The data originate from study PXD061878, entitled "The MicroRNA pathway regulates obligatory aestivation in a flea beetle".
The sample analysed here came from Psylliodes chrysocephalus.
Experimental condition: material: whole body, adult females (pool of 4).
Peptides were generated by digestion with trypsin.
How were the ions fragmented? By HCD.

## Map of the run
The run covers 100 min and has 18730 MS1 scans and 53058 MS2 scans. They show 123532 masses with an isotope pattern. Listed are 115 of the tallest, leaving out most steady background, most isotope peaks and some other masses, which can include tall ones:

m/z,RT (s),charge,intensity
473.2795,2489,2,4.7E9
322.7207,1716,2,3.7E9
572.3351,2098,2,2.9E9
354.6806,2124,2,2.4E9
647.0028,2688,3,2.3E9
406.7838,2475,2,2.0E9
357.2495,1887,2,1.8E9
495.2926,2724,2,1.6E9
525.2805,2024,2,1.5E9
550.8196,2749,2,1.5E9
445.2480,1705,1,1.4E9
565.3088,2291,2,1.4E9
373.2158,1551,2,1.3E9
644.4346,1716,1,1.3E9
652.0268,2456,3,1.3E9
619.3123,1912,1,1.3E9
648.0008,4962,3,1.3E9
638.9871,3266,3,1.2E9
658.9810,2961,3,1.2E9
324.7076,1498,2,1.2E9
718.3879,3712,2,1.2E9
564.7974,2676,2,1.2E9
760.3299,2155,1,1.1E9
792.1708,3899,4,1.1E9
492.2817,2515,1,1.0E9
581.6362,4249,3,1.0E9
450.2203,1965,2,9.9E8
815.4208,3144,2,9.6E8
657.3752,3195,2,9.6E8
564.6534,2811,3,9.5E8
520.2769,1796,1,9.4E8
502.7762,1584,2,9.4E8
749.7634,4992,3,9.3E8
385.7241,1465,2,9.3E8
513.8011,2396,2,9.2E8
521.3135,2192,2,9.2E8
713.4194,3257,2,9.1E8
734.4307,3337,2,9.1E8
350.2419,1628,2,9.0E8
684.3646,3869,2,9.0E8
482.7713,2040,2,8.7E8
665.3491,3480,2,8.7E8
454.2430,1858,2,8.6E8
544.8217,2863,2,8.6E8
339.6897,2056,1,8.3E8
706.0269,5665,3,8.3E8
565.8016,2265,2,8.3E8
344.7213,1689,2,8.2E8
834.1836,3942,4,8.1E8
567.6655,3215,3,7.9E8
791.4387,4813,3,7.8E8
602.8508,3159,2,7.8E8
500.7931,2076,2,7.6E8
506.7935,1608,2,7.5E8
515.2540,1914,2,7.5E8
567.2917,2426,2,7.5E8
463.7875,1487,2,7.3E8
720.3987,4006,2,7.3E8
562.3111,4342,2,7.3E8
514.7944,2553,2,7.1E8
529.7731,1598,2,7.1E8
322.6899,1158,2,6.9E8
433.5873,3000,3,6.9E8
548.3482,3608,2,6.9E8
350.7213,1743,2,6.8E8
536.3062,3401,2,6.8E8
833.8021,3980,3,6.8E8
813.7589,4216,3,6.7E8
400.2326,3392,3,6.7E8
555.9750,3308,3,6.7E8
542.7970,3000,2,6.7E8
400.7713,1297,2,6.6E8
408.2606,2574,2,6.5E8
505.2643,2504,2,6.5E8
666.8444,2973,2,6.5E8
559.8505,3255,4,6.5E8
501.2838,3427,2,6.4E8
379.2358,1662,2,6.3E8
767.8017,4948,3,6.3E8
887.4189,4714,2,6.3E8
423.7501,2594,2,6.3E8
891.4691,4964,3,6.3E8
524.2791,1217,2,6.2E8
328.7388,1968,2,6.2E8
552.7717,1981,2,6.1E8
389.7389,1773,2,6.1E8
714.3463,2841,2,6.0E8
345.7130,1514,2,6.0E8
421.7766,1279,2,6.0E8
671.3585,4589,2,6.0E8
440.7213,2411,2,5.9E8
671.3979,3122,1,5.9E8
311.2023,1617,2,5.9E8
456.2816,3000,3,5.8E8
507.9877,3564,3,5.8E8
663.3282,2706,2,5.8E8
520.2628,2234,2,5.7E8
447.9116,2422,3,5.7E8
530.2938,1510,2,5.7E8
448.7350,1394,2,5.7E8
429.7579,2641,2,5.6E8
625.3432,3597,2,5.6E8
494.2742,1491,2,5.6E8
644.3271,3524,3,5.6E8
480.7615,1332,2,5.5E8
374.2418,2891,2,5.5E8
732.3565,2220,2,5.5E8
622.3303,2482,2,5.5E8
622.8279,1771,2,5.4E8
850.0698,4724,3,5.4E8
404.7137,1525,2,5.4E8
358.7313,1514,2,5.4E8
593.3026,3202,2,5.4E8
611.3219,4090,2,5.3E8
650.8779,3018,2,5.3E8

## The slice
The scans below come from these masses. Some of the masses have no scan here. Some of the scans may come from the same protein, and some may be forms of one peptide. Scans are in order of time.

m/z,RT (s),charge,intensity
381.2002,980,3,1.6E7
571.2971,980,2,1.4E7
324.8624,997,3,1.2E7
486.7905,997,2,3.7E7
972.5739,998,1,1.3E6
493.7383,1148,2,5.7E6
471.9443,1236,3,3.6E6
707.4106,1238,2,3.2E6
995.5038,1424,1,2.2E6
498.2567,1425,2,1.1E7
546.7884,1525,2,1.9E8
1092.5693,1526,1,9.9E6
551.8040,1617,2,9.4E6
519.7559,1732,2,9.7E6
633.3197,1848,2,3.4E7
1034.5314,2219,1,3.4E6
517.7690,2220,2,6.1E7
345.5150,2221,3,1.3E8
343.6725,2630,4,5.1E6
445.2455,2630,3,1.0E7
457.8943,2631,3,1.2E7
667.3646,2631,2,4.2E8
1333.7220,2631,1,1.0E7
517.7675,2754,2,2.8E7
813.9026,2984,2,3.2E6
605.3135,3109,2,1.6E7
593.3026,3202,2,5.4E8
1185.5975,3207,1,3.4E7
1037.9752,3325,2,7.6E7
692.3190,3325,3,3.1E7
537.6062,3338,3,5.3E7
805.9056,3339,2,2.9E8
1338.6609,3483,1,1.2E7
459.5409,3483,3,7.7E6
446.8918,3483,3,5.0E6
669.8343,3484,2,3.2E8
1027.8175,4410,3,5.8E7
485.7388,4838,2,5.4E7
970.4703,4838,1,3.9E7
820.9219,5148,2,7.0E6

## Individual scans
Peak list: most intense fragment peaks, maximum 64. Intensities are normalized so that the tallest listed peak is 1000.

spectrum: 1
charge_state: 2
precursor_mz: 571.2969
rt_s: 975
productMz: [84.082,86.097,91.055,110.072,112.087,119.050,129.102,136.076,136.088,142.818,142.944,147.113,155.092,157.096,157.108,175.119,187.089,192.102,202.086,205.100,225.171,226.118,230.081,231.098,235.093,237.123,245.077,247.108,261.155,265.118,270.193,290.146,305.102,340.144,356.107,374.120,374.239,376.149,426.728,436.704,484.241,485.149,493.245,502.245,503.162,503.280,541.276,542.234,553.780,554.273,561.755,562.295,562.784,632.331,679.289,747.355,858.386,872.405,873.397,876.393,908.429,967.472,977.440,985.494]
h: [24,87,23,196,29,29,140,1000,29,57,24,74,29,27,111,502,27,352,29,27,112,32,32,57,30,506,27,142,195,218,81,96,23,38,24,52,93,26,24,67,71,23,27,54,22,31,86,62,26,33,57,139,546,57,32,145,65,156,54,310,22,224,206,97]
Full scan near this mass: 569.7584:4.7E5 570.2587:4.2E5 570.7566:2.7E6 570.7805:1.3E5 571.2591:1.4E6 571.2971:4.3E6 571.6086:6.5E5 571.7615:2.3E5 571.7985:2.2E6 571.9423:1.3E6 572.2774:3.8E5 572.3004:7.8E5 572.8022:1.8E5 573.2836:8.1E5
Matched peaks:
y1 +R: 175.119
y2 +D: 290.146
y7: 872.405
y7++: 436.704
y8 +L: 985.494
y8++: 493.245
b2 +RL: 270.193
b7++: 426.728
b8 +D: 967.472
b8++: 484.241
y1-H2O: 157.108
parent-H2O++: 562.295
parent-NH3++: 562.784
Imm-L/I: 86.097
Imm-H: 110.072
Imm-R-NH3: 112.087
Matches:
1. RLPFSHNDR 0.90

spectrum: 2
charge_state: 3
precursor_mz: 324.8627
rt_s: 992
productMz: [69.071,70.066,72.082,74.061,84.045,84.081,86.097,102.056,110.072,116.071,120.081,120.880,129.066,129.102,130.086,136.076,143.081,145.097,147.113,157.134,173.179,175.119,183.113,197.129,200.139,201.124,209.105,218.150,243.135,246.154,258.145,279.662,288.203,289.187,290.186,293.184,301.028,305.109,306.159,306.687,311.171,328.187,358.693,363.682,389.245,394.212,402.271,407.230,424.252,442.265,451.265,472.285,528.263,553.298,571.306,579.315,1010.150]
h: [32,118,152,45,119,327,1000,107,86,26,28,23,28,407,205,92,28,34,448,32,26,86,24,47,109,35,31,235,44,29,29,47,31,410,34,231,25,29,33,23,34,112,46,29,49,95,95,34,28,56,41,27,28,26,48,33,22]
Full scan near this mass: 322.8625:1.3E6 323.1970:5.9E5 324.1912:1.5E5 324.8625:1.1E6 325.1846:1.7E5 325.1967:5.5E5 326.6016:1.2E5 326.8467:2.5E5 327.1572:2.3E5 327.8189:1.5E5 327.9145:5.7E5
Matched peaks:
y1 +K: 147.113
y1++: 74.061
y2 +A: 218.150
y3 +A: 289.187
y3++: 145.097
y4 +I: 402.271
b2 +AK: 200.139
b4 +LE: 442.265
b5 +E: 571.306
y1-H2O: 129.102
y1-NH3: 130.086
y2-NH3: 201.124
b2-NH3: 183.113
b4-H2O: 424.252
b5-H2O: 553.298
AA internal: 143.081
LE internal: 243.135
Imm-E-H2O: 84.045
Imm-K-NH3: 84.081
Imm-L/I: 86.097
Imm-E: 102.056
Matches:
1. AKLEEIAAK 0.99

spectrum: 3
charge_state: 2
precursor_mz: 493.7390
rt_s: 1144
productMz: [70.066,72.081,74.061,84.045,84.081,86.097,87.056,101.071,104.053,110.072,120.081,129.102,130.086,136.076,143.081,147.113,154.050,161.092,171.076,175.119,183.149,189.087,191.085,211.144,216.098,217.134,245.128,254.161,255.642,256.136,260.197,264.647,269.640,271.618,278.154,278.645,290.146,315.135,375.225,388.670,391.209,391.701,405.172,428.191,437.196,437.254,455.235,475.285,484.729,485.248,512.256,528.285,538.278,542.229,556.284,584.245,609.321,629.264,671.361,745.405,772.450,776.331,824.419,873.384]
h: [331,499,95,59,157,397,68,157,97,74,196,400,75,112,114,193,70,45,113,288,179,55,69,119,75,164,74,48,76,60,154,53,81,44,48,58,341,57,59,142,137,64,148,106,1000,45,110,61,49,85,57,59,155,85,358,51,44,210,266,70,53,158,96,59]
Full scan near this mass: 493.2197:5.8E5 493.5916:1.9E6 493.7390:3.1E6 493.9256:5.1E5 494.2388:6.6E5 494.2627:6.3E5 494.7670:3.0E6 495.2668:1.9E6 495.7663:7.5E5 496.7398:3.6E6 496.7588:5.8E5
Matched peaks:
y1 +R: 175.119
y2 +D: 290.146
y3 +N(+0.98): 405.172
y4 +H: 542.229
y4++: 271.618
y5 +S: 629.264
y5++: 315.135
y6 +F: 776.331
y6++: 388.670
y7 +P: 873.384
y7++: 437.196
b2 +LP: 211.144
y7-H2O++: 428.191
a2: 183.149
parent-H2O++: 484.729
PF-CO internal: 217.134
PF internal: 245.128
PFSHN(+0.98) internal: 584.245
Imm-P: 70.066
Imm-L/I: 86.097
Imm-H: 110.072
Imm-F: 120.081
Matches:
1. LPFSHN(+0.98)DR 0.99

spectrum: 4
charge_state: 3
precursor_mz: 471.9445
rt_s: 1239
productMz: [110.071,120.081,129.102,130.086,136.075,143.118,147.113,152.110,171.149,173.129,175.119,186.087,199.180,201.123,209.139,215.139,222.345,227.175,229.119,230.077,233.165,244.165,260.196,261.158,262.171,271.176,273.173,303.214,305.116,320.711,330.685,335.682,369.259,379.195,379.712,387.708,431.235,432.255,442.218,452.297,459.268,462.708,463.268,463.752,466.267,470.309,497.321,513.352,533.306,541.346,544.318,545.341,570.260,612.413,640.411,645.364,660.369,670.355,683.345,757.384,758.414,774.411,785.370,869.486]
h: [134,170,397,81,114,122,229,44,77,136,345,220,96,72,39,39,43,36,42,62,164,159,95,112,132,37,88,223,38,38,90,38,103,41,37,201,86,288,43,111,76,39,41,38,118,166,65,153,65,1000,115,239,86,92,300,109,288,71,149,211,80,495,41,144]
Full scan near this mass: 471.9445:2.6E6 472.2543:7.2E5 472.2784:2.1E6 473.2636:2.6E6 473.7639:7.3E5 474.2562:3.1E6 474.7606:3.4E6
Matched peaks:
y1 +R: 175.119
y2 +K: 303.214
y2++: 152.110
y3 +E: 432.255
y4 +I: 545.341
y4++: 273.173
y5 +D: 660.369
y5++: 330.685
y6 +N: 774.411
y6++: 387.708
b3 +RLV: 369.259
b4 +T: 470.309
b5 +A: 541.346
b5++: 271.176
b6 +V: 640.411
b6++: 320.711
b8 +ND: 869.486
y6-NH3: 757.384
y6-NH3++: 379.195
y8-H2O++: 463.752
b4-H2O: 452.297
b5-H2O++: 262.171
a5: 513.352
parent-NH3+++: 466.267
VT-CO internal: 173.129
VT internal: 201.123
DI internal: 229.119
ND internal: 230.077
Matches:
1. RLVTAVNDIEKR 0.99

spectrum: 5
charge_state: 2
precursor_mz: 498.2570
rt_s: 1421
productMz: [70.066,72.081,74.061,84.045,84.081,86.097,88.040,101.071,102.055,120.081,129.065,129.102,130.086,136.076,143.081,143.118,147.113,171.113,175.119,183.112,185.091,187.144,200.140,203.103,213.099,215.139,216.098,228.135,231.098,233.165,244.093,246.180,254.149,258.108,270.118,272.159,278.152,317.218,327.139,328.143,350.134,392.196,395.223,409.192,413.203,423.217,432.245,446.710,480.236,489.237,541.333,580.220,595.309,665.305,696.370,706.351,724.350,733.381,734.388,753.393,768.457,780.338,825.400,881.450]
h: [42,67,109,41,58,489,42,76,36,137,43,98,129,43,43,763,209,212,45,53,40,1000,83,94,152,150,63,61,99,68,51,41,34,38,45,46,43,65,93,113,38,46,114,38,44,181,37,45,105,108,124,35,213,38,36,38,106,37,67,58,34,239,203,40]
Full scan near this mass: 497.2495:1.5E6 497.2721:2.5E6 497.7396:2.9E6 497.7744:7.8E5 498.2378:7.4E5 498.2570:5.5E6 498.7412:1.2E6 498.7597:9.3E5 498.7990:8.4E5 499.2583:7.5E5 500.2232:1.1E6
Matched peaks:
y1 +K: 147.113
y2 +V: 246.180
y3 +A: 317.218
y4 +D: 432.245
y5 +Y: 595.309
y6 +E: 724.350
y7 +T: 825.400
y7++: 413.203
b2 +GL: 171.113
b3 +T: 272.159
y1-H2O: 129.102
y1-NH3: 130.086
b3-H2O: 254.149
a2: 143.118
YDA internal: 350.134
Imm-V: 72.081
Imm-T: 74.061
Imm-E-H2O: 84.045
Imm-K-NH3: 84.081
Imm-L/I: 86.097
Imm-D: 88.040
Imm-E: 102.055
Imm-Y: 136.076
Matches:
1. GLTEYDAVK 0.99

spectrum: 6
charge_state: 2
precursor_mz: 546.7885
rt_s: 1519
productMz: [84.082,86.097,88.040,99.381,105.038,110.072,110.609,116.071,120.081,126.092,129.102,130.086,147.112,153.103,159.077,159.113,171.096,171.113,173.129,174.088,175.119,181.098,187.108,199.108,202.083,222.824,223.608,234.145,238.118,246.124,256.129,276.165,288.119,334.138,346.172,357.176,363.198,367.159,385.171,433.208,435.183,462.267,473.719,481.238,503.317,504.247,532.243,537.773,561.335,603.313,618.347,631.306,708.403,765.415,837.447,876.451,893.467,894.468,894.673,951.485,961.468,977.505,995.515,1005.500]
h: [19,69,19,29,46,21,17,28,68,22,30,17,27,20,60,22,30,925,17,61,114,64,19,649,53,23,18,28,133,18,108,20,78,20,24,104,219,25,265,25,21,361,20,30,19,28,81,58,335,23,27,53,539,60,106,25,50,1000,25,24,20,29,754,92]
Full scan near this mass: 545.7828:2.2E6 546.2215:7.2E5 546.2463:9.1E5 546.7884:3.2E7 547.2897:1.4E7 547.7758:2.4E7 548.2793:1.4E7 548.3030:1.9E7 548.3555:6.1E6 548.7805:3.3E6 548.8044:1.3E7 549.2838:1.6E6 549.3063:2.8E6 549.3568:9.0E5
Matched peaks:
y1 +R: 175.119
y2 +T: 276.165
y3 +S: 363.198
y4 +V: 462.267
y5 +V: 561.335
y6 +F: 708.403
y7 +E: 837.447
y8 +G: 894.468
y9 +T: 995.515
b2 +PT: 199.108
b3 +G: 256.129
b4 +E: 385.171
b5 +F: 532.243
b6 +V: 631.306
y3-NH3: 346.172
y8-H2O: 876.451
y9-H2O: 977.505
b2-H2O: 181.098
b3-H2O: 238.118
b4-H2O: 367.159
a2: 171.113
a4: 357.176
a5: 504.247
a6: 603.313
TG internal: 159.077
VS-CO internal: 159.113
VS internal: 187.108
TGE internal: 288.119
GEF internal: 334.138
GEFV internal: 433.208
Imm-F: 120.081
Matches:
1. PTGEFVVSTR 0.99

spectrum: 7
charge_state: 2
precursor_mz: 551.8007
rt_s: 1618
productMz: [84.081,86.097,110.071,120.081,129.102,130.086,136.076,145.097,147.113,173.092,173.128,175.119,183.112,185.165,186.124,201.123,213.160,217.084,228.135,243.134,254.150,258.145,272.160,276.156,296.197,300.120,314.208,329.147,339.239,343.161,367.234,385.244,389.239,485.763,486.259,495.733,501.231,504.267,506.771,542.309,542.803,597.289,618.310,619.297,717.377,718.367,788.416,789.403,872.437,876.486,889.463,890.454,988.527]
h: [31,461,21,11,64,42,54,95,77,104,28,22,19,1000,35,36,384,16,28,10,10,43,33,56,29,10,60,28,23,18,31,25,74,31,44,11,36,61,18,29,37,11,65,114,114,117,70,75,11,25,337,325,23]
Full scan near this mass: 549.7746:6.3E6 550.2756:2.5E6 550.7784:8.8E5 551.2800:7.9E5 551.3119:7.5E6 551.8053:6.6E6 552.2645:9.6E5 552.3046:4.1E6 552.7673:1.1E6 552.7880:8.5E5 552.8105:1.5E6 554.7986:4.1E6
Matched peaks:
y1 +K: 147.113
y2 +E: 276.156
y3 +I: 389.239
y4 +D: 504.267
y5 +N(+0.98): 619.297
y6 +V: 718.367
y7 +A: 789.403
y8 +T: 890.454
b2 +LV: 213.160
b3 +T: 314.208
b4 +A: 385.244
y1-H2O: 129.102
y1-NH3: 130.086
y2-H2O: 258.145
y4-H2O: 486.259
y8-H2O: 872.437
b3-H2O: 296.197
b4-H2O: 367.234
a2: 185.165
parent-H2O++: 542.803
TA-CO internal: 145.097
TA internal: 173.092
VT-CO internal: 173.128
VT-H2O internal: 183.112
VT internal: 201.123
IE internal: 243.134
VTA-H2O internal: 254.150
VTA internal: 272.160
Imm-K-NH3: 84.081
Imm-L/I: 86.097
Matches:
1. LVTAVN(+0.98)DIEK 0.80
2. LVTAVNDIEK via the M+1 peak 0.15

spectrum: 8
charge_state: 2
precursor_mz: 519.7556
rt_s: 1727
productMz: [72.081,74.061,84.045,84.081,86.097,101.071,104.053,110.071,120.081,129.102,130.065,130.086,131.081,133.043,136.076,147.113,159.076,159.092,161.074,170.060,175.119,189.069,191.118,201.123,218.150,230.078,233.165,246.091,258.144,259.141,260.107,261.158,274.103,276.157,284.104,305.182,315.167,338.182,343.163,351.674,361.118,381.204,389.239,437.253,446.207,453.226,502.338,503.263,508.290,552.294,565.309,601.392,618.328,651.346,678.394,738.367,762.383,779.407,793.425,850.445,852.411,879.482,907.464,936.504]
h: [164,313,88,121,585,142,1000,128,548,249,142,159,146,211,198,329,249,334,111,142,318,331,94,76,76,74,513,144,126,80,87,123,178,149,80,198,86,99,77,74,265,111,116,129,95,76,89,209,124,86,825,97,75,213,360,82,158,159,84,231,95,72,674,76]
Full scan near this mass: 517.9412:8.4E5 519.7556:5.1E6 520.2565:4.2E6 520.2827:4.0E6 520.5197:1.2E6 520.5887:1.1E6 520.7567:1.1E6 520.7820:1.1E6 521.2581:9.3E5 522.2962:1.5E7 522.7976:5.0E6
Matched peaks:
y1 +R: 175.119
y2 +Y: 338.182
y3 +V: 437.253
y4 +A: 508.290
y5 +G: 565.309
y6 +L: 678.394
y7 +D: 793.425
y8 +G: 850.445
y9 +G: 907.464
b2 +MG: 189.069
b3 +G: 246.091
b4 +D: 361.118
a2: 161.074
GGD internal: 230.078
GGDL internal: 343.163
Imm-V: 72.081
Imm-L/I: 86.097
Imm-M: 104.053
Imm-Y: 136.076
Matches:
1. MGGDLGAVYR 0.99

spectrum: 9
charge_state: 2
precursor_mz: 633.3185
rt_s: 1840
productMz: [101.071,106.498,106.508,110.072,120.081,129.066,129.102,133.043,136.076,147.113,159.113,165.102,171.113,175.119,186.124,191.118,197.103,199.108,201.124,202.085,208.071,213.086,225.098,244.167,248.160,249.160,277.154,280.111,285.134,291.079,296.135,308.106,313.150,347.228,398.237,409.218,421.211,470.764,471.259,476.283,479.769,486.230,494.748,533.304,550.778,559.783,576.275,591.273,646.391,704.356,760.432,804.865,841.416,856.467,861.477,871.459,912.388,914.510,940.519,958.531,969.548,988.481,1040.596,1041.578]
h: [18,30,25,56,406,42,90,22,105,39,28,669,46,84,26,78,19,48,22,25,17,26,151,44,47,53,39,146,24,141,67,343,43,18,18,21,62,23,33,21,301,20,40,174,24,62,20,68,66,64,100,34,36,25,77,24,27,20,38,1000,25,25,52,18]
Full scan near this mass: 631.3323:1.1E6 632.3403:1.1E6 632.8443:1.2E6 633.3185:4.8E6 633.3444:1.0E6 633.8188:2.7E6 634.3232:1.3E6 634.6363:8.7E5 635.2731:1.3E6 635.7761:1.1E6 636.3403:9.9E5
Matched peaks:
y1 +R: 175.119
y4 +TTV: 476.283
y5 +G: 533.304
y6 +L: 646.391
y7 +N: 760.432
y8 +T: 861.477
y9 +P: 958.531
y9++: 479.769
y10++ +C(+57.02): 559.783
b2 +FC(+57.02): 308.106
y9-H2O: 940.519
y9-H2O++: 470.764
y9-NH3++: 471.259
y10-H2O++: 550.778
a2: 280.111
LG internal: 171.113
PT internal: 199.108
TV internal: 201.124
PTN internal: 313.150
Imm-F: 120.081
Imm-C(cam): 133.043
Matches:
1. FC(+57.02)PTNLGTTVR 0.99

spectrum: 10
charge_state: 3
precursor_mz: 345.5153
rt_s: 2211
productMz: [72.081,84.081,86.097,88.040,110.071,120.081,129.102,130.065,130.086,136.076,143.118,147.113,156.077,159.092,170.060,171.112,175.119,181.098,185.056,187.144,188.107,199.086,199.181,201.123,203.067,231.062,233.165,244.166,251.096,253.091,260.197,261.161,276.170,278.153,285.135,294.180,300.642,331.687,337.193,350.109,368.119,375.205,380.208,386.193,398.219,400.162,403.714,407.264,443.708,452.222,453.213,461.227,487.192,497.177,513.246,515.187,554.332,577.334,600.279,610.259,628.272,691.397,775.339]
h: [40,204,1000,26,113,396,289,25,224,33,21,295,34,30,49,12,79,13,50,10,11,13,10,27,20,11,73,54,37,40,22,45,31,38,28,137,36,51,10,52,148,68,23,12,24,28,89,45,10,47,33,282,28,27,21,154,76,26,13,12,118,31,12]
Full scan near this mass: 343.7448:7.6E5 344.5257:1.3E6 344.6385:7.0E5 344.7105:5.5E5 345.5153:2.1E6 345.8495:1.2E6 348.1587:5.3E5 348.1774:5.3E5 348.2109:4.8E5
Matched peaks:
y1 +K: 147.113
y2 +F: 294.180
y3 +L: 407.264
y4 +F: 554.332
y5 +H: 691.397
y6++ +D: 403.714
y7++ +D: 461.227
b5: 628.272
y1-H2O: 129.102
y1-NH3: 130.086
y2-H2O: 276.170
y7-H2O++: 452.222
b5-H2O: 610.259
a2: 201.123
a5: 600.279
DD-CO internal: 203.067
DD internal: 231.062
FL-CO internal: 233.165
DH internal: 253.091
FL internal: 261.161
HF internal: 285.135
DDH internal: 368.119
HFL internal: 398.219
DHF internal: 400.162
DHFL internal: 513.246
DDHF internal: 515.187
Imm-K-NH3: 84.081
Imm-L/I: 86.097
Imm-D: 88.040
Imm-H: 110.071
Imm-F: 120.081
Matches:
1. IDDHFLFK 0.99

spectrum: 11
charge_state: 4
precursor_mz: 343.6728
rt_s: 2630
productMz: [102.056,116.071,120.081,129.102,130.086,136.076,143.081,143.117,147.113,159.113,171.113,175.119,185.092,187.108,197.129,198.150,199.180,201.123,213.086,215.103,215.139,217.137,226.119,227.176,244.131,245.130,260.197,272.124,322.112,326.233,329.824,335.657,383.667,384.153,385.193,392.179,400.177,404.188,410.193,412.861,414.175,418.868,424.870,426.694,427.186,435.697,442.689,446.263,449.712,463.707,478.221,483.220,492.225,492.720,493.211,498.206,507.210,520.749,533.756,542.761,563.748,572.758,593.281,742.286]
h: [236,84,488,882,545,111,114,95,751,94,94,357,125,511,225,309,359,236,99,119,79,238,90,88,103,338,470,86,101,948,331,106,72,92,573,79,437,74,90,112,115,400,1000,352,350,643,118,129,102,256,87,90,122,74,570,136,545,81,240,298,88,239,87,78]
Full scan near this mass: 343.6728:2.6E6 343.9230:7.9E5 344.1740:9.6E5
Matched peaks:
y1 +K: 147.113
y2 +L: 260.197
y4 +GE: 446.263
y7++ +GLE(+37.95): 392.179
y8++ +S: 435.697
y10++ +TL: 542.761
y11++ +T: 593.281
b2 +VS: 187.108
y1-H2O: 129.102
y1-NH3: 130.086
y7-NH3++: 383.667
y8-H2O++: 426.694
y8-NH3++: 427.186
y10-H2O++: 533.756
a2: 159.113
Imm-E: 102.056
Matches:
1. VSTTLSGLEGELK + a calcium ion in place of two protons (+37.947 Da) (site open) 0.90

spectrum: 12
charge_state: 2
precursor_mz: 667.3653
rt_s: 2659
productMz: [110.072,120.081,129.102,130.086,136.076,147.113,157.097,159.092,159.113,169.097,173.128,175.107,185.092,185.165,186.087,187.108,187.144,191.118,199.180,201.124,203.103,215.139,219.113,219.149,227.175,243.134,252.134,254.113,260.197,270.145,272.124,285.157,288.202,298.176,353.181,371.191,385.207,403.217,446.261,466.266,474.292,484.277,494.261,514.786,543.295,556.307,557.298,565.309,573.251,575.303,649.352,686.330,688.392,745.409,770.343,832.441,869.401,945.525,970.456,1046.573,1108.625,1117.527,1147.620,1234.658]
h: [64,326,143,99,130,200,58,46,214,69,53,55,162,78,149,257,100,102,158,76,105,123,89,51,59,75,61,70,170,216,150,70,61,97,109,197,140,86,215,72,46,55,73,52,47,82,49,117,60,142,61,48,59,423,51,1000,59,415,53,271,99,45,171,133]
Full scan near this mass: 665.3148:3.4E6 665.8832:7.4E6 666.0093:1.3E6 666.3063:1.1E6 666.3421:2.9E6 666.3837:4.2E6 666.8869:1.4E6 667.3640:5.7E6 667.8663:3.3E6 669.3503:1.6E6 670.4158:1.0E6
Compared with scan 11, the neutral mass is about 37.95 Da lighter. The peaks in common include scan 11's b2, y1, y2 and y4.
Matched peaks:
y1 +K: 147.113
y2 +L: 260.197
y4 +GE: 446.261
y5 +E: 575.303
y6 +L: 688.392
y7 +G: 745.409
y8 +S: 832.441
y9 +L: 945.525
y10 +T: 1046.573
y11 +T: 1147.620
y12 +S: 1234.658
b2 +VS: 187.108
y1-H2O: 129.102
y1-NH3: 130.086
y5-H2O: 557.298
y10-H2O++: 514.786
y11-H2O++: 565.309
b2-H2O: 169.097
b3-H2O: 270.145
b4-H2O: 371.191
b5-H2O: 484.277
a2: 159.113
LS-CO internal: 173.128
TT-CO internal: 175.107
TT-H2O internal: 185.092
TL-CO internal: 187.144
LS internal: 201.124
TT internal: 203.103
TL internal: 215.139
LE internal: 243.134
STTL internal: 403.217
Matches:
1. VSTTLSGLEGELK 0.99

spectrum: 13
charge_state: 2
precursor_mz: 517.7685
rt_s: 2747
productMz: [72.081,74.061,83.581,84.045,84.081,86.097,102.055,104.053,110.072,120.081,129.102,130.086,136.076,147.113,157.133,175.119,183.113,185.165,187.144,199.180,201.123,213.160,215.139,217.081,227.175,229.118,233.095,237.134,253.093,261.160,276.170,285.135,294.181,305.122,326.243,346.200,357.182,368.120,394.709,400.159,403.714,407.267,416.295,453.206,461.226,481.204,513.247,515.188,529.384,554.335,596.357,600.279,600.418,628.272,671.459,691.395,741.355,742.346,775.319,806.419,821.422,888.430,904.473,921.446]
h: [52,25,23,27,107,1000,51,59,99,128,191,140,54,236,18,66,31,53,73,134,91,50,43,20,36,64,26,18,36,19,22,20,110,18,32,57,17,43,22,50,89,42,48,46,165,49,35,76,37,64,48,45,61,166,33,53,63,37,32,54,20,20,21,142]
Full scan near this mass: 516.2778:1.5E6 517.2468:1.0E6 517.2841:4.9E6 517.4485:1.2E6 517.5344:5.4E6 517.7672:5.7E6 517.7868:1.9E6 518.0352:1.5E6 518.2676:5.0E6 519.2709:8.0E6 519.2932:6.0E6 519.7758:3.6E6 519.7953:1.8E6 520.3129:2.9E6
Same neutral mass as scan 10, at another charge, but 9 min later. Recurring here: that scan's b5, y1, y2, y3, y4, y5, y6++ and y7++.
Matched peaks:
y1 +K: 147.113
y2 +F: 294.181
y3 +L: 407.267
y4 +F: 554.335
y5 +H: 691.395
y5++: 346.200
y6 +D: 806.419
y6++: 403.714
y7 +D: 921.446
y7++: 461.226
b2 +ID: 229.118
b4 +DH: 481.204
b5 +F: 628.272
b6 +L: 741.355
b7 +F: 888.430
y1-H2O: 129.102
y1-NH3: 130.086
y2-H2O: 276.170
y6-H2O++: 394.709
a2: 201.123
a4: 453.206
a5: 600.279
DH internal: 253.093
FL internal: 261.160
HF internal: 285.135
DDH internal: 368.120
DHF internal: 400.159
DHFL internal: 513.247
DDHF internal: 515.188
Imm-K-NH3: 84.081
Imm-L/I: 86.097
Imm-H: 110.072
Imm-F: 120.081
Matches:
1. IDDHFLFK 0.99

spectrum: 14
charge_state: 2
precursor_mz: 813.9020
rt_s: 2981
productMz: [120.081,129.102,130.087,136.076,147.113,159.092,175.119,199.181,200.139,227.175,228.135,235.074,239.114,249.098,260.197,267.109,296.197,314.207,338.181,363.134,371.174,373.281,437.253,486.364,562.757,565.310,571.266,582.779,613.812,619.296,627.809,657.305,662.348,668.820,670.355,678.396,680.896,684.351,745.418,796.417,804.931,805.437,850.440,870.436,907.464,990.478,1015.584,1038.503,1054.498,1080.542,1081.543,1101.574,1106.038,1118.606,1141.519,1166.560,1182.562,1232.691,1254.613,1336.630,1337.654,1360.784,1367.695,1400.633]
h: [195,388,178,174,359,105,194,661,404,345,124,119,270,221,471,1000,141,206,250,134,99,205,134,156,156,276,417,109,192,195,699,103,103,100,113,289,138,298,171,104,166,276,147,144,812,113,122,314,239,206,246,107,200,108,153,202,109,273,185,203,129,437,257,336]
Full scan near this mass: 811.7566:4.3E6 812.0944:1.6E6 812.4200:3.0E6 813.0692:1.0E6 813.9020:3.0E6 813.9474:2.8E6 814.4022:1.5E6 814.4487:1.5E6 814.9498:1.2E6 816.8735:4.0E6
Compared with scan 8, this peptide measures about 588.29 Da heavier. Shared peaks include scan 8's y1, y2, y3, y5, y6, y8 and y9.
Matched peaks:
y1 +R: 175.119
y2 +Y: 338.181
y3 +V: 437.253
y5 +GA: 565.310
y6 +L: 678.396
y8 +GD: 850.440
y9 +G: 907.464
y10 +M(+15.99): 1054.498
y11 +Q: 1182.562
y12++ +M: 657.305
y13 +S: 1400.633
b2 +II: 227.175
b3 +S: 314.207
y11-H2O++: 582.779
y13-CH4SO: 1336.630
b3-H2O: 296.197
a2: 199.181
GAV internal: 228.135
Imm-Y: 136.076
Matches:
1. IISMQM(+15.99)GGDLGAVYR 0.55
2. IISM(+15.99)QMGGDLGAVYR 0.40
Probably co-isolated: HEKNENFLELLIK, charge 2, m/z 813.95; its peaks: y1 147.113, y2 260.197, b2 267.109, y3 373.281, y4 486.364, y10 1232.691, b10 1254.613, y11 1360.784, b11 1367.695

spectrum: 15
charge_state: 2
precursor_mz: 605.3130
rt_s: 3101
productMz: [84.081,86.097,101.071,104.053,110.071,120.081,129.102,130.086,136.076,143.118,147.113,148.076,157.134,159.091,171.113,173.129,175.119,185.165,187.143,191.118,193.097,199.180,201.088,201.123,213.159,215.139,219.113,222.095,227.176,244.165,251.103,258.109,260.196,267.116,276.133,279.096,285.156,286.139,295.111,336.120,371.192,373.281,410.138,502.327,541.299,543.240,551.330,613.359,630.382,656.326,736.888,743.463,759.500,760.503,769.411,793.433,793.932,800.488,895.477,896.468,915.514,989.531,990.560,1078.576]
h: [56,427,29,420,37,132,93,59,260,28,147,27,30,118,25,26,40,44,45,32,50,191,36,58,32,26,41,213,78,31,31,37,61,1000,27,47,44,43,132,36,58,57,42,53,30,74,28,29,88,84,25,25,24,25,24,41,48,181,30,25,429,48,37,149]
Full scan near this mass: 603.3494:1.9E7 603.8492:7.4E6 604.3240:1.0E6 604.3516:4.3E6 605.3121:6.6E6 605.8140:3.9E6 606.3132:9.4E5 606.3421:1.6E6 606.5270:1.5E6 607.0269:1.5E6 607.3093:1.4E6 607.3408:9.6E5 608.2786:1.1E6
Matched peaks:
y1 +K: 147.113
y2 +I: 260.196
y3 +L: 373.281
y4 +E: 502.327
y5 +Q: 630.382
y6 +I: 743.463
y7 +G: 800.488
y8 +D: 915.514
y9 +Y: 1078.576
b2 +MY: 295.111
b3 +D: 410.138
y1-H2O: 129.102
y1-NH3: 130.086
y5-NH3: 613.359
a2: 267.116
GI-CO internal: 143.118
GI internal: 171.113
LI-CO internal: 199.180
LI internal: 227.176
YD-CO internal: 251.103
QE internal: 258.109
YD internal: 279.096
DGI internal: 286.139
YDG internal: 336.120
IQE internal: 371.192
Imm-K-NH3: 84.081
Imm-L/I: 86.097
Imm-Q: 101.071
Imm-M: 104.053
Imm-Y: 136.076
Matches:
1. MYDGIQELIK 0.99

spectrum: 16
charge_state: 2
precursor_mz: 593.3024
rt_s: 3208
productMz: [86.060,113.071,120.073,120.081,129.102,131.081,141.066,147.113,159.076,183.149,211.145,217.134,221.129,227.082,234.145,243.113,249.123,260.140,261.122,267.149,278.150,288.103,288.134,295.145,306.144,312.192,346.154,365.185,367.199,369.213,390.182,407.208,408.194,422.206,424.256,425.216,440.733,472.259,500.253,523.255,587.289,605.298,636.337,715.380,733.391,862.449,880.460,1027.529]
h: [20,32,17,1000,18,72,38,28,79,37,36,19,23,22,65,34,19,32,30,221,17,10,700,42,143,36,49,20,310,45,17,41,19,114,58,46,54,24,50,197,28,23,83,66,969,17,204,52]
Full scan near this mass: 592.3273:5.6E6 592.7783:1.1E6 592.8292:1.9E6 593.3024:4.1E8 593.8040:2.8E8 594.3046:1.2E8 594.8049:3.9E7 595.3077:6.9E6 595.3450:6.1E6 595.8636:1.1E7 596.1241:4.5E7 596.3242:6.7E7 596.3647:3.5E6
Matched peaks:
y1 +K: 147.113
y2 +S: 234.145
y3 +M: 365.185
y4 +G: 422.206
y5 +T: 523.255
y6 +L: 636.337
y7 +P: 733.391
y7++: 367.199
y8 +F: 880.460
y8++: 440.733
y9 +F: 1027.529
b2 +GT: 159.076
b3 +F: 306.144
y1-H2O: 129.102
y7-H2O: 715.380
y8-H2O: 862.449
b2-H2O: 141.066
b3-H2O: 288.134
a2: 131.081
a3: 278.150
PL-CO internal: 183.149
PL internal: 211.145
TF-CO internal: 221.129
TF internal: 249.123
FF-CO internal: 267.149
FF internal: 295.145
PLT internal: 312.192
PLTG internal: 369.213
PLTGM internal: 500.253
PLTGMS internal: 587.289
Imm-F: 120.081
Matches:
1. GTFFPLTGMSK 0.99

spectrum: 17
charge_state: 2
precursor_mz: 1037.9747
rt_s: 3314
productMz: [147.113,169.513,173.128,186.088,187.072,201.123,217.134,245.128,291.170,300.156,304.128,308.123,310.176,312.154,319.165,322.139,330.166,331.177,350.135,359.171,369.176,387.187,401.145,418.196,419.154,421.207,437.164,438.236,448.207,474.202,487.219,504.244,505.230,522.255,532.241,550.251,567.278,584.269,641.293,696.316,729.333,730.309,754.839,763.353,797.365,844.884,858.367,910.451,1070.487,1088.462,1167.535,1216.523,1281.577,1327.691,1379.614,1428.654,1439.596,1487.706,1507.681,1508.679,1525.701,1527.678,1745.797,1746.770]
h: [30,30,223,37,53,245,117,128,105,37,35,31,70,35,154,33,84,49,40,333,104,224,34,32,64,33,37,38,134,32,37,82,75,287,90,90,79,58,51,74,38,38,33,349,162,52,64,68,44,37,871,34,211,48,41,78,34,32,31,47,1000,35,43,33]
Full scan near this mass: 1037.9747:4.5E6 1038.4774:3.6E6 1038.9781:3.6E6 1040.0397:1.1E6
Matched peaks:
y1 +K: 147.113
y2 +Y: 310.176
y3 +Q: 438.236
y4 +E: 567.278
y5 +E: 696.316
y6 +T: 797.365
y7 +L: 910.451
y8 +C(+57.02): 1070.487
y9 +P: 1167.535
y9++: 584.269
y10 +N: 1281.577
y10++: 641.293
y11 +F: 1428.654
y12 +P: 1525.701
y12++: 763.353
y13++ +Y: 844.884
y14 +G: 1745.797
b2 +SL: 201.123
b3 +E: 330.166
b4 +G: 387.187
b5 +Y: 550.251
b13: 1508.679
y3-NH3: 421.207
y12-H2O: 1507.681
y12-NH3++: 754.839
b3-H2O: 312.154
b4-H2O: 369.176
b5-H2O: 532.241
a2: 173.128
a5: 522.255
EG internal: 187.072
PF-CO internal: 217.134
PF internal: 245.128
LEG internal: 300.156
EGY internal: 350.135
PFN internal: 359.171
PC(+57.02)LTEE internal: 730.309
Matches:
1. SLEGYPFNPC(+57.02)LTEEQYK 0.99

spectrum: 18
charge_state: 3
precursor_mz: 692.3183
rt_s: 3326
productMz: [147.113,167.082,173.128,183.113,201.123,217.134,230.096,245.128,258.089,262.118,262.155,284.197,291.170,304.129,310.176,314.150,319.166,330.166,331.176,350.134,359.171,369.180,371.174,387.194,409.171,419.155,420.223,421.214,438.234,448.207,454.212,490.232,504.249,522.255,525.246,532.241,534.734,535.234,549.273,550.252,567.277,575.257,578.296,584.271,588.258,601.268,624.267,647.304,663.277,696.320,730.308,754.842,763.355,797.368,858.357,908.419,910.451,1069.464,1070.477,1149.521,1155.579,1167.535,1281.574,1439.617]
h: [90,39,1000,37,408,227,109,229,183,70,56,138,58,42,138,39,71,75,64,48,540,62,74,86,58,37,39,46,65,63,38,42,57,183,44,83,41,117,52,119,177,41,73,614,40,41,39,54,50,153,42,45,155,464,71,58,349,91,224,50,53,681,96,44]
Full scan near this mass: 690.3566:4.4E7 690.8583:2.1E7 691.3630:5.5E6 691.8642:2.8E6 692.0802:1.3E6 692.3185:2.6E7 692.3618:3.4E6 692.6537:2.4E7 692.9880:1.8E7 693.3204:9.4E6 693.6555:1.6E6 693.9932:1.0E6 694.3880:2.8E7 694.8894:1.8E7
The same neutral mass as scan 17, at another charge and at about the same time. The peaks in common include scan 17's y5, y6, y7, y8, y9, y9++, y10 and y12++.
Matched peaks:
y1 +K: 147.113
y2 +Y: 310.176
y3 +Q: 438.234
y4 +E: 567.277
y5 +E: 696.320
y6 +T: 797.368
y7 +L: 910.451
y8 +C(+57.02): 1070.477
y9 +P: 1167.535
y9++: 584.271
y10 +N: 1281.574
y12++ +PF: 763.355
b2 +SL: 201.123
b3 +E: 330.166
b5 +GY: 550.252
b6 +P: 647.304
b8 +FN: 908.419
y3-H2O: 420.223
y9-H2O: 1149.521
y12-NH3++: 754.842
b2-H2O: 183.113
b4-H2O: 369.180
b5-H2O: 532.241
a2: 173.128
a5: 522.255
PF-CO internal: 217.134
PC(+57.02)-CO internal: 230.096
PF internal: 245.128
PC(+57.02) internal: 258.089
FN internal: 262.118
EGY internal: 350.134
PFN internal: 359.171
PC(+57.02)L internal: 371.174
PC(+57.02)LTE internal: 601.268
PC(+57.02)LTEE internal: 730.308
Matches:
1. SLEGYPFNPC(+57.02)LTEEQYK 0.99

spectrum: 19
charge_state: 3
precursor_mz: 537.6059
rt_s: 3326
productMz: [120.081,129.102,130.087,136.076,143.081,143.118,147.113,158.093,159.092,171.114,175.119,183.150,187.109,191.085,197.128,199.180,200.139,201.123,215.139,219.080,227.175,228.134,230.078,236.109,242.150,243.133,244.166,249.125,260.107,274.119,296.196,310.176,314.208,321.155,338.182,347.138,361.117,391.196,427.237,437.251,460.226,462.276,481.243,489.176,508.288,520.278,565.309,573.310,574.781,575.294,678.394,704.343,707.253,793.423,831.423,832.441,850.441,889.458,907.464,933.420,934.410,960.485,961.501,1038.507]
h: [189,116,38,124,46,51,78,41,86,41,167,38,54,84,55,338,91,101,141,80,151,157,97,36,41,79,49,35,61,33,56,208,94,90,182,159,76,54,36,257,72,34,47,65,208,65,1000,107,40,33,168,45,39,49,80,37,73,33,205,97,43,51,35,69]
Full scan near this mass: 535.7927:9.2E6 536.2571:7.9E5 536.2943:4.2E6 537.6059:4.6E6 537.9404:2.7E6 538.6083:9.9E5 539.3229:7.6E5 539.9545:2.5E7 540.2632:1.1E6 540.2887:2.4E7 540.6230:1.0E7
Against scan 8, this peptide measures about 572.30 Da heavier. The peaks in common include that scan's y2, y3, y4, y5, y6, y7, y8 and y9. Moved by the same mass: that scan's b4 to 933.420 (b9 here).
Matched peaks:
y1 +R: 175.119
y2 +Y: 338.182
y3 +V: 437.251
y4 +A: 508.288
y5 +G: 565.309
y6 +L: 678.394
y7 +D: 793.423
y8 +G: 850.441
y9 +G: 907.464
y10 +M: 1038.507
b2 +II: 227.175
b3 +S: 314.208
b5 +MQ: 573.310
b6 +M: 704.343
b9 +GGD: 933.420
y1-NH3: 158.093
y2-NH3: 321.155
y9-H2O: 889.458
y11-H2O++: 574.781
b3-H2O: 296.196
b4-H2O: 427.237
a2: 199.180
LG-CO internal: 143.118
LG internal: 171.114
SM-CO internal: 191.085
IS internal: 201.123
SM internal: 219.080
GAV internal: 228.134
GGD internal: 230.078
LGA internal: 242.150
MQ internal: 260.107
SMQ internal: 347.138
MGGD internal: 361.117
GAVY internal: 391.196
ISMQ internal: 460.226
Imm-Y: 136.076
Matches:
1. IISMQMGGDLGAVYR 0.99

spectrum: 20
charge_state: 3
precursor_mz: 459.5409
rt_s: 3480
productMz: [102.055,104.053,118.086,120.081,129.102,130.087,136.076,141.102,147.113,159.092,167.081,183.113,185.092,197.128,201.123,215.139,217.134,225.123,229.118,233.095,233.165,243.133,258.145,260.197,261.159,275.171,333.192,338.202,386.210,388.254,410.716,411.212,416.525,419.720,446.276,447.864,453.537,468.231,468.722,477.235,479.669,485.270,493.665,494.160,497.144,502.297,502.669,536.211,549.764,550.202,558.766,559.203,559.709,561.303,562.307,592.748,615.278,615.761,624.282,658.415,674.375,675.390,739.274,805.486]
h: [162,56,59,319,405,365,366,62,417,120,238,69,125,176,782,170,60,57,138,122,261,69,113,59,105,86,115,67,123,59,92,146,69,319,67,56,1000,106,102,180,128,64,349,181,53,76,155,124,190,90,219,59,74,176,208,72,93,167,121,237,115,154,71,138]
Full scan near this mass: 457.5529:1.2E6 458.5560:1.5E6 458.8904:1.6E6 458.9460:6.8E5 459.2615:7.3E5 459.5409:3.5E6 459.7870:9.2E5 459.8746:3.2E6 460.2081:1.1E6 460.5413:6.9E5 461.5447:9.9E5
Matched peaks:
y1 +K: 147.113
y2 +I: 260.197
y7++: 419.720
y8++ +D: 477.235
y9++ +Y: 558.766
y10++ +M: 624.282
y10+++: 416.525
y1-H2O: 129.102
y1-NH3: 130.087
y7-H2O++: 410.716
y7-NH3++: 411.212
y8-H2O++: 468.231
y8-NH3++: 468.722
y9-H2O++: 549.764
y10-H2O++: 615.278
a1: 102.055
a2: 233.095
parent-H2O+++: 453.537
Imm-M: 104.053
Imm-Y: 136.076
Matches:
1. EMYDGIQELIK + a calcium ion in place of two protons (+37.947 Da) (site open) 0.90

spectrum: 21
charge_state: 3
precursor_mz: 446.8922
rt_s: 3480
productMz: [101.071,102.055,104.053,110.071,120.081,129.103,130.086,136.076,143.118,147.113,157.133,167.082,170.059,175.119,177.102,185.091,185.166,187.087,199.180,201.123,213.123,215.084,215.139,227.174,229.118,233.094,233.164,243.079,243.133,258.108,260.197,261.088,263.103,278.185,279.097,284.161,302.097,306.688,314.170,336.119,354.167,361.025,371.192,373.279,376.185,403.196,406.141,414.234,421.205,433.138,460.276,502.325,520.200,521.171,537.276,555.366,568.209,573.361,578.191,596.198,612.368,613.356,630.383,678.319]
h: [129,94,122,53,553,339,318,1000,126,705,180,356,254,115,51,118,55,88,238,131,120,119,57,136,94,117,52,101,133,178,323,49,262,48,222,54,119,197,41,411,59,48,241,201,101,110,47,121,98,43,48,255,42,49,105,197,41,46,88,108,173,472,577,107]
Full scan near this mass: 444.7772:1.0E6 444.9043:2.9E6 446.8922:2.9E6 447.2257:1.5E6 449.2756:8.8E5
Compared with scan 15, the neutral mass is about 129.04 Da heavier. Recurring here: scan 15's y1, y2, y3, y4 and y5.
Matched peaks:
y1 +K: 147.113
y2 +I: 260.197
y3 +L: 373.279
y4 +E: 502.325
y5 +Q: 630.383
b2 +EM: 261.088
b5 +YDG: 596.198
y1-H2O: 129.103
y1-NH3: 130.086
y5-H2O: 612.368
y5-NH3: 613.356
y5-H2O++: 306.688
b2-H2O: 243.079
b3-H2O: 406.141
b4-H2O: 521.171
b5-H2O: 578.191
a1: 102.055
a2: 233.094
a5: 568.209
LI-CO internal: 199.180
EL-CO internal: 215.139
LI internal: 227.174
EL internal: 243.133
QE internal: 258.108
YD internal: 279.097
YDG internal: 336.119
IQE internal: 371.192
Imm-Q: 101.071
Imm-M: 104.053
Imm-Y: 136.076
Matches:
1. EMYDGIQELIK 0.99

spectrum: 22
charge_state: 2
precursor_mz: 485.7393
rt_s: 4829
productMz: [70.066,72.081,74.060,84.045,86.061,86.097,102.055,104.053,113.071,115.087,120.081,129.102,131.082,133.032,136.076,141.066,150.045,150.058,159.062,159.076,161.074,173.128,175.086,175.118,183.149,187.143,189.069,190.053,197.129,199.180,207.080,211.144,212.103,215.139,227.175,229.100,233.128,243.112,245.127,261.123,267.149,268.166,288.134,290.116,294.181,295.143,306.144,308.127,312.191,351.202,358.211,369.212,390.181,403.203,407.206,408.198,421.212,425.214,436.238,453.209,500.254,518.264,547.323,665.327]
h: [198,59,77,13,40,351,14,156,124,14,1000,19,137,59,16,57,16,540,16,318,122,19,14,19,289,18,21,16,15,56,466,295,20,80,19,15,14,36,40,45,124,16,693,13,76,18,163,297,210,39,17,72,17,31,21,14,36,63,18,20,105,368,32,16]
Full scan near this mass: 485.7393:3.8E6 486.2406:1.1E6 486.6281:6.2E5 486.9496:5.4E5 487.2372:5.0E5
Against scan 16, this peptide measures about 215.13 Da lighter. The peaks in common include scan 16's b2 and b3. Shifted by that mass: scan 16's y3 to 150.058 (y1 here), y4 to 207.080 (y2 here), y5 to 308.127 (y3 here), y6 to 421.212 (y4 here), y7 to 518.264 (y5 here).
Matched peaks:
y1 +M: 150.058
y2 +G: 207.080
y3 +T: 308.127
y4 +L: 421.212
y5 +P: 518.264
y6 +F: 665.327
b2 +GT: 159.076
b3 +F: 306.144
b4 +F: 453.209
y2-H2O: 189.069
y3-H2O: 290.116
y4-H2O: 403.203
y5-H2O: 500.254
b2-H2O: 141.066
b3-H2O: 288.134
a2: 131.082
PL-CO internal: 183.149
LT-CO internal: 187.143
LT-H2O internal: 197.129
PL internal: 211.144
LT internal: 215.139
FP internal: 245.127
FF-CO internal: 267.149
PLT-H2O internal: 294.181
FF internal: 295.143
PLT internal: 312.191
FPL internal: 358.211
PLTG internal: 369.212
Imm-P: 70.066
Imm-T: 74.060
Imm-L/I: 86.097
Imm-M: 104.053
Imm-F: 120.081
Matches:
1. GTFFPLTGM 0.99

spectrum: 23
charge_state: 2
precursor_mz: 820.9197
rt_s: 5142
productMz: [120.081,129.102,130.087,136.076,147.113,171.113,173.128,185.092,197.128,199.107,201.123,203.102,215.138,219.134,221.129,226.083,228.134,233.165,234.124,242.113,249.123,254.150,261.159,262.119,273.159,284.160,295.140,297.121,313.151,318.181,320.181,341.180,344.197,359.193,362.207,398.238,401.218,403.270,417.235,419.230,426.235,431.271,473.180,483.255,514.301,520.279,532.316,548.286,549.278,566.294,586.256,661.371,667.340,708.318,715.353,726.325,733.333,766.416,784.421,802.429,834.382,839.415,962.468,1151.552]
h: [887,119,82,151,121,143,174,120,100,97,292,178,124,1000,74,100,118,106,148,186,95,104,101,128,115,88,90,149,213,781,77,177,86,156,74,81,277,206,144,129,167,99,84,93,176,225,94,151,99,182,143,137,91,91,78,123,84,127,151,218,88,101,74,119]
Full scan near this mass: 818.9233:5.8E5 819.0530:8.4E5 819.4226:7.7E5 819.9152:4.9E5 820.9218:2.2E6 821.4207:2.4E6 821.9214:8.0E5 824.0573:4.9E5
Matched peaks:
y2 +TV: 219.134
y3 +T: 320.181
y8: 802.429
y9 +C(+57.02): 962.468
b2 +LG: 171.113
b3 +F: 318.181
b4 +L: 431.271
b5 +T: 532.316
b7 +FC(+57.02): 839.415
b10 +PTN: 1151.552
y2-H2O: 201.123
y4-H2O: 359.193
y8-H2O: 784.421
b5-H2O: 514.301
b6-H2O: 661.371
a4: 403.270
TT-H2O internal: 185.092
LT-H2O internal: 197.128
PT internal: 199.107
TT internal: 203.102
LT internal: 215.138
TF-CO internal: 221.129
NL internal: 228.134
FL-CO internal: 233.165
TF internal: 249.123
FL internal: 261.159
PTN-H2O internal: 295.140
PTN internal: 313.151
FLT-H2O internal: 344.197
FLT internal: 362.207
GFLT internal: 419.230
PTNL internal: 426.235
C(+57.02)PTN internal: 473.180
PTNLG internal: 483.255
Imm-F: 120.081
Matches:
1. LGFLTFC(+57.02)PTNLGTTV 0.99

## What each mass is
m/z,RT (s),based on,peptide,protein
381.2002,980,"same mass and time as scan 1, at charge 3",RLPFSHNDR,arginine kinase (A0A9P0CNS8)
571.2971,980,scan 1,RLPFSHNDR,arginine kinase (A0A9P0CNS8)
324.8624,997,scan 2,AKLEEIAAK,arginine kinase (A0A9P0CNS8)
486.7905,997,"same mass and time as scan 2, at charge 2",AKLEEIAAK,arginine kinase (A0A9P0CNS8)
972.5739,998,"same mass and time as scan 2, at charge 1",AKLEEIAAK,arginine kinase (A0A9P0CNS8)
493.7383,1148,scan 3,LPFSHN(+0.98)DR,arginine kinase (A0A9P0CNS8)
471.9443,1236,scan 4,RLVTAVNDIEKR,arginine kinase (A0A9P0CNS8)
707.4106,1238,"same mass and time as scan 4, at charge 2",RLVTAVNDIEKR,arginine kinase (A0A9P0CNS8)
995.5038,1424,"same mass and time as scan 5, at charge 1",GLTEYDAVK,arginine kinase (A0A9P0CNS8)
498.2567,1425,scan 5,GLTEYDAVK,arginine kinase (A0A9P0CNS8)
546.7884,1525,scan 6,PTGEFVVSTR,arginine kinase (A0A9P0CNS8)
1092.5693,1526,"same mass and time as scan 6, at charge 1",PTGEFVVSTR,arginine kinase (A0A9P0CNS8)
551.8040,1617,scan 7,LVTAVN(+0.98)DIEK (uncertain),arginine kinase (A0A9P0CNS8)
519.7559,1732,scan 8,MGGDLGAVYR,arginine kinase (A0A9P0CNS8)
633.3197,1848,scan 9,FC(+57.02)PTNLGTTVR,arginine kinase (A0A9P0CNS8)
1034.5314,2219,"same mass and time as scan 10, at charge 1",IDDHFLFK,arginine kinase (A0A9P0CNS8)
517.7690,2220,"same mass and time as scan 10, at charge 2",IDDHFLFK,arginine kinase (A0A9P0CNS8)
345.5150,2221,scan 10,IDDHFLFK,arginine kinase (A0A9P0CNS8)
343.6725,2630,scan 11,"VSTTLSGLEGELK and a calcium ion in place of two protons (+37.947 Da), position not fixed by the fragments",arginine kinase (A0A9P0CNS8)
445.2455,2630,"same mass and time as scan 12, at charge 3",VSTTLSGLEGELK,arginine kinase (A0A9P0CNS8)
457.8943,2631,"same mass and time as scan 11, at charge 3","VSTTLSGLEGELK and a calcium ion in place of two protons (+37.947 Da), position not fixed by the fragments",arginine kinase (A0A9P0CNS8)
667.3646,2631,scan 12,VSTTLSGLEGELK,arginine kinase (A0A9P0CNS8)
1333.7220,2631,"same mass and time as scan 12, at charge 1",VSTTLSGLEGELK,arginine kinase (A0A9P0CNS8)
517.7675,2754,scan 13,IDDHFLFK,arginine kinase (A0A9P0CNS8)
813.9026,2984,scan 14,IISMQM(+15.99)GGDLGAVYR (site uncertain),arginine kinase (A0A9P0CNS8)
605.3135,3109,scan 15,MYDGIQELIK,arginine kinase (A0A9P0CNS8)
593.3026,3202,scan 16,GTFFPLTGMSK,arginine kinase (A0A9P0CNS8)
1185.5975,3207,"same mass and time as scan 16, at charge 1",GTFFPLTGMSK,arginine kinase (A0A9P0CNS8)
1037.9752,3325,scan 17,SLEGYPFNPC(+57.02)LTEEQYK,arginine kinase (A0A9P0CNS8)
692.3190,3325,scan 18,SLEGYPFNPC(+57.02)LTEEQYK,arginine kinase (A0A9P0CNS8)
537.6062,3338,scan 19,IISMQMGGDLGAVYR,arginine kinase (A0A9P0CNS8)
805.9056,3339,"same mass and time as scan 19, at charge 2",IISMQMGGDLGAVYR,arginine kinase (A0A9P0CNS8)
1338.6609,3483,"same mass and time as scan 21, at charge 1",EMYDGIQELIK,arginine kinase (A0A9P0CNS8)
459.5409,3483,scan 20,"EMYDGIQELIK and a calcium ion in place of two protons (+37.947 Da), position not fixed by the fragments",arginine kinase (A0A9P0CNS8)
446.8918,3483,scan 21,EMYDGIQELIK,arginine kinase (A0A9P0CNS8)
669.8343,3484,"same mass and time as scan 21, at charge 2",EMYDGIQELIK,arginine kinase (A0A9P0CNS8)
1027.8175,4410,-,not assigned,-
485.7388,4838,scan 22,GTFFPLTGM,arginine kinase (A0A9P0CNS8)
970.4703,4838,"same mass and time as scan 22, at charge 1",GTFFPLTGM,arginine kinase (A0A9P0CNS8)
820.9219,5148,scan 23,LGFLTFC(+57.02)PTNLGTTV,arginine kinase (A0A9P0CNS8)

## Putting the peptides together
- Scans 1, 2, 3, 4, 5, 6, 7, 8, 9, 10, 11, 12, 13, 14, 15, 16, 17, 18, 19, 20, 21, 22 and 23: 18 peptides of arginine kinase (PSYICH_LOCUS4145, A0A9P0CNS8). These scans cover residues 115-124, 130-146, 152-175, 182-189, 230-280, 295-303 and 332-351 of its 356 residues.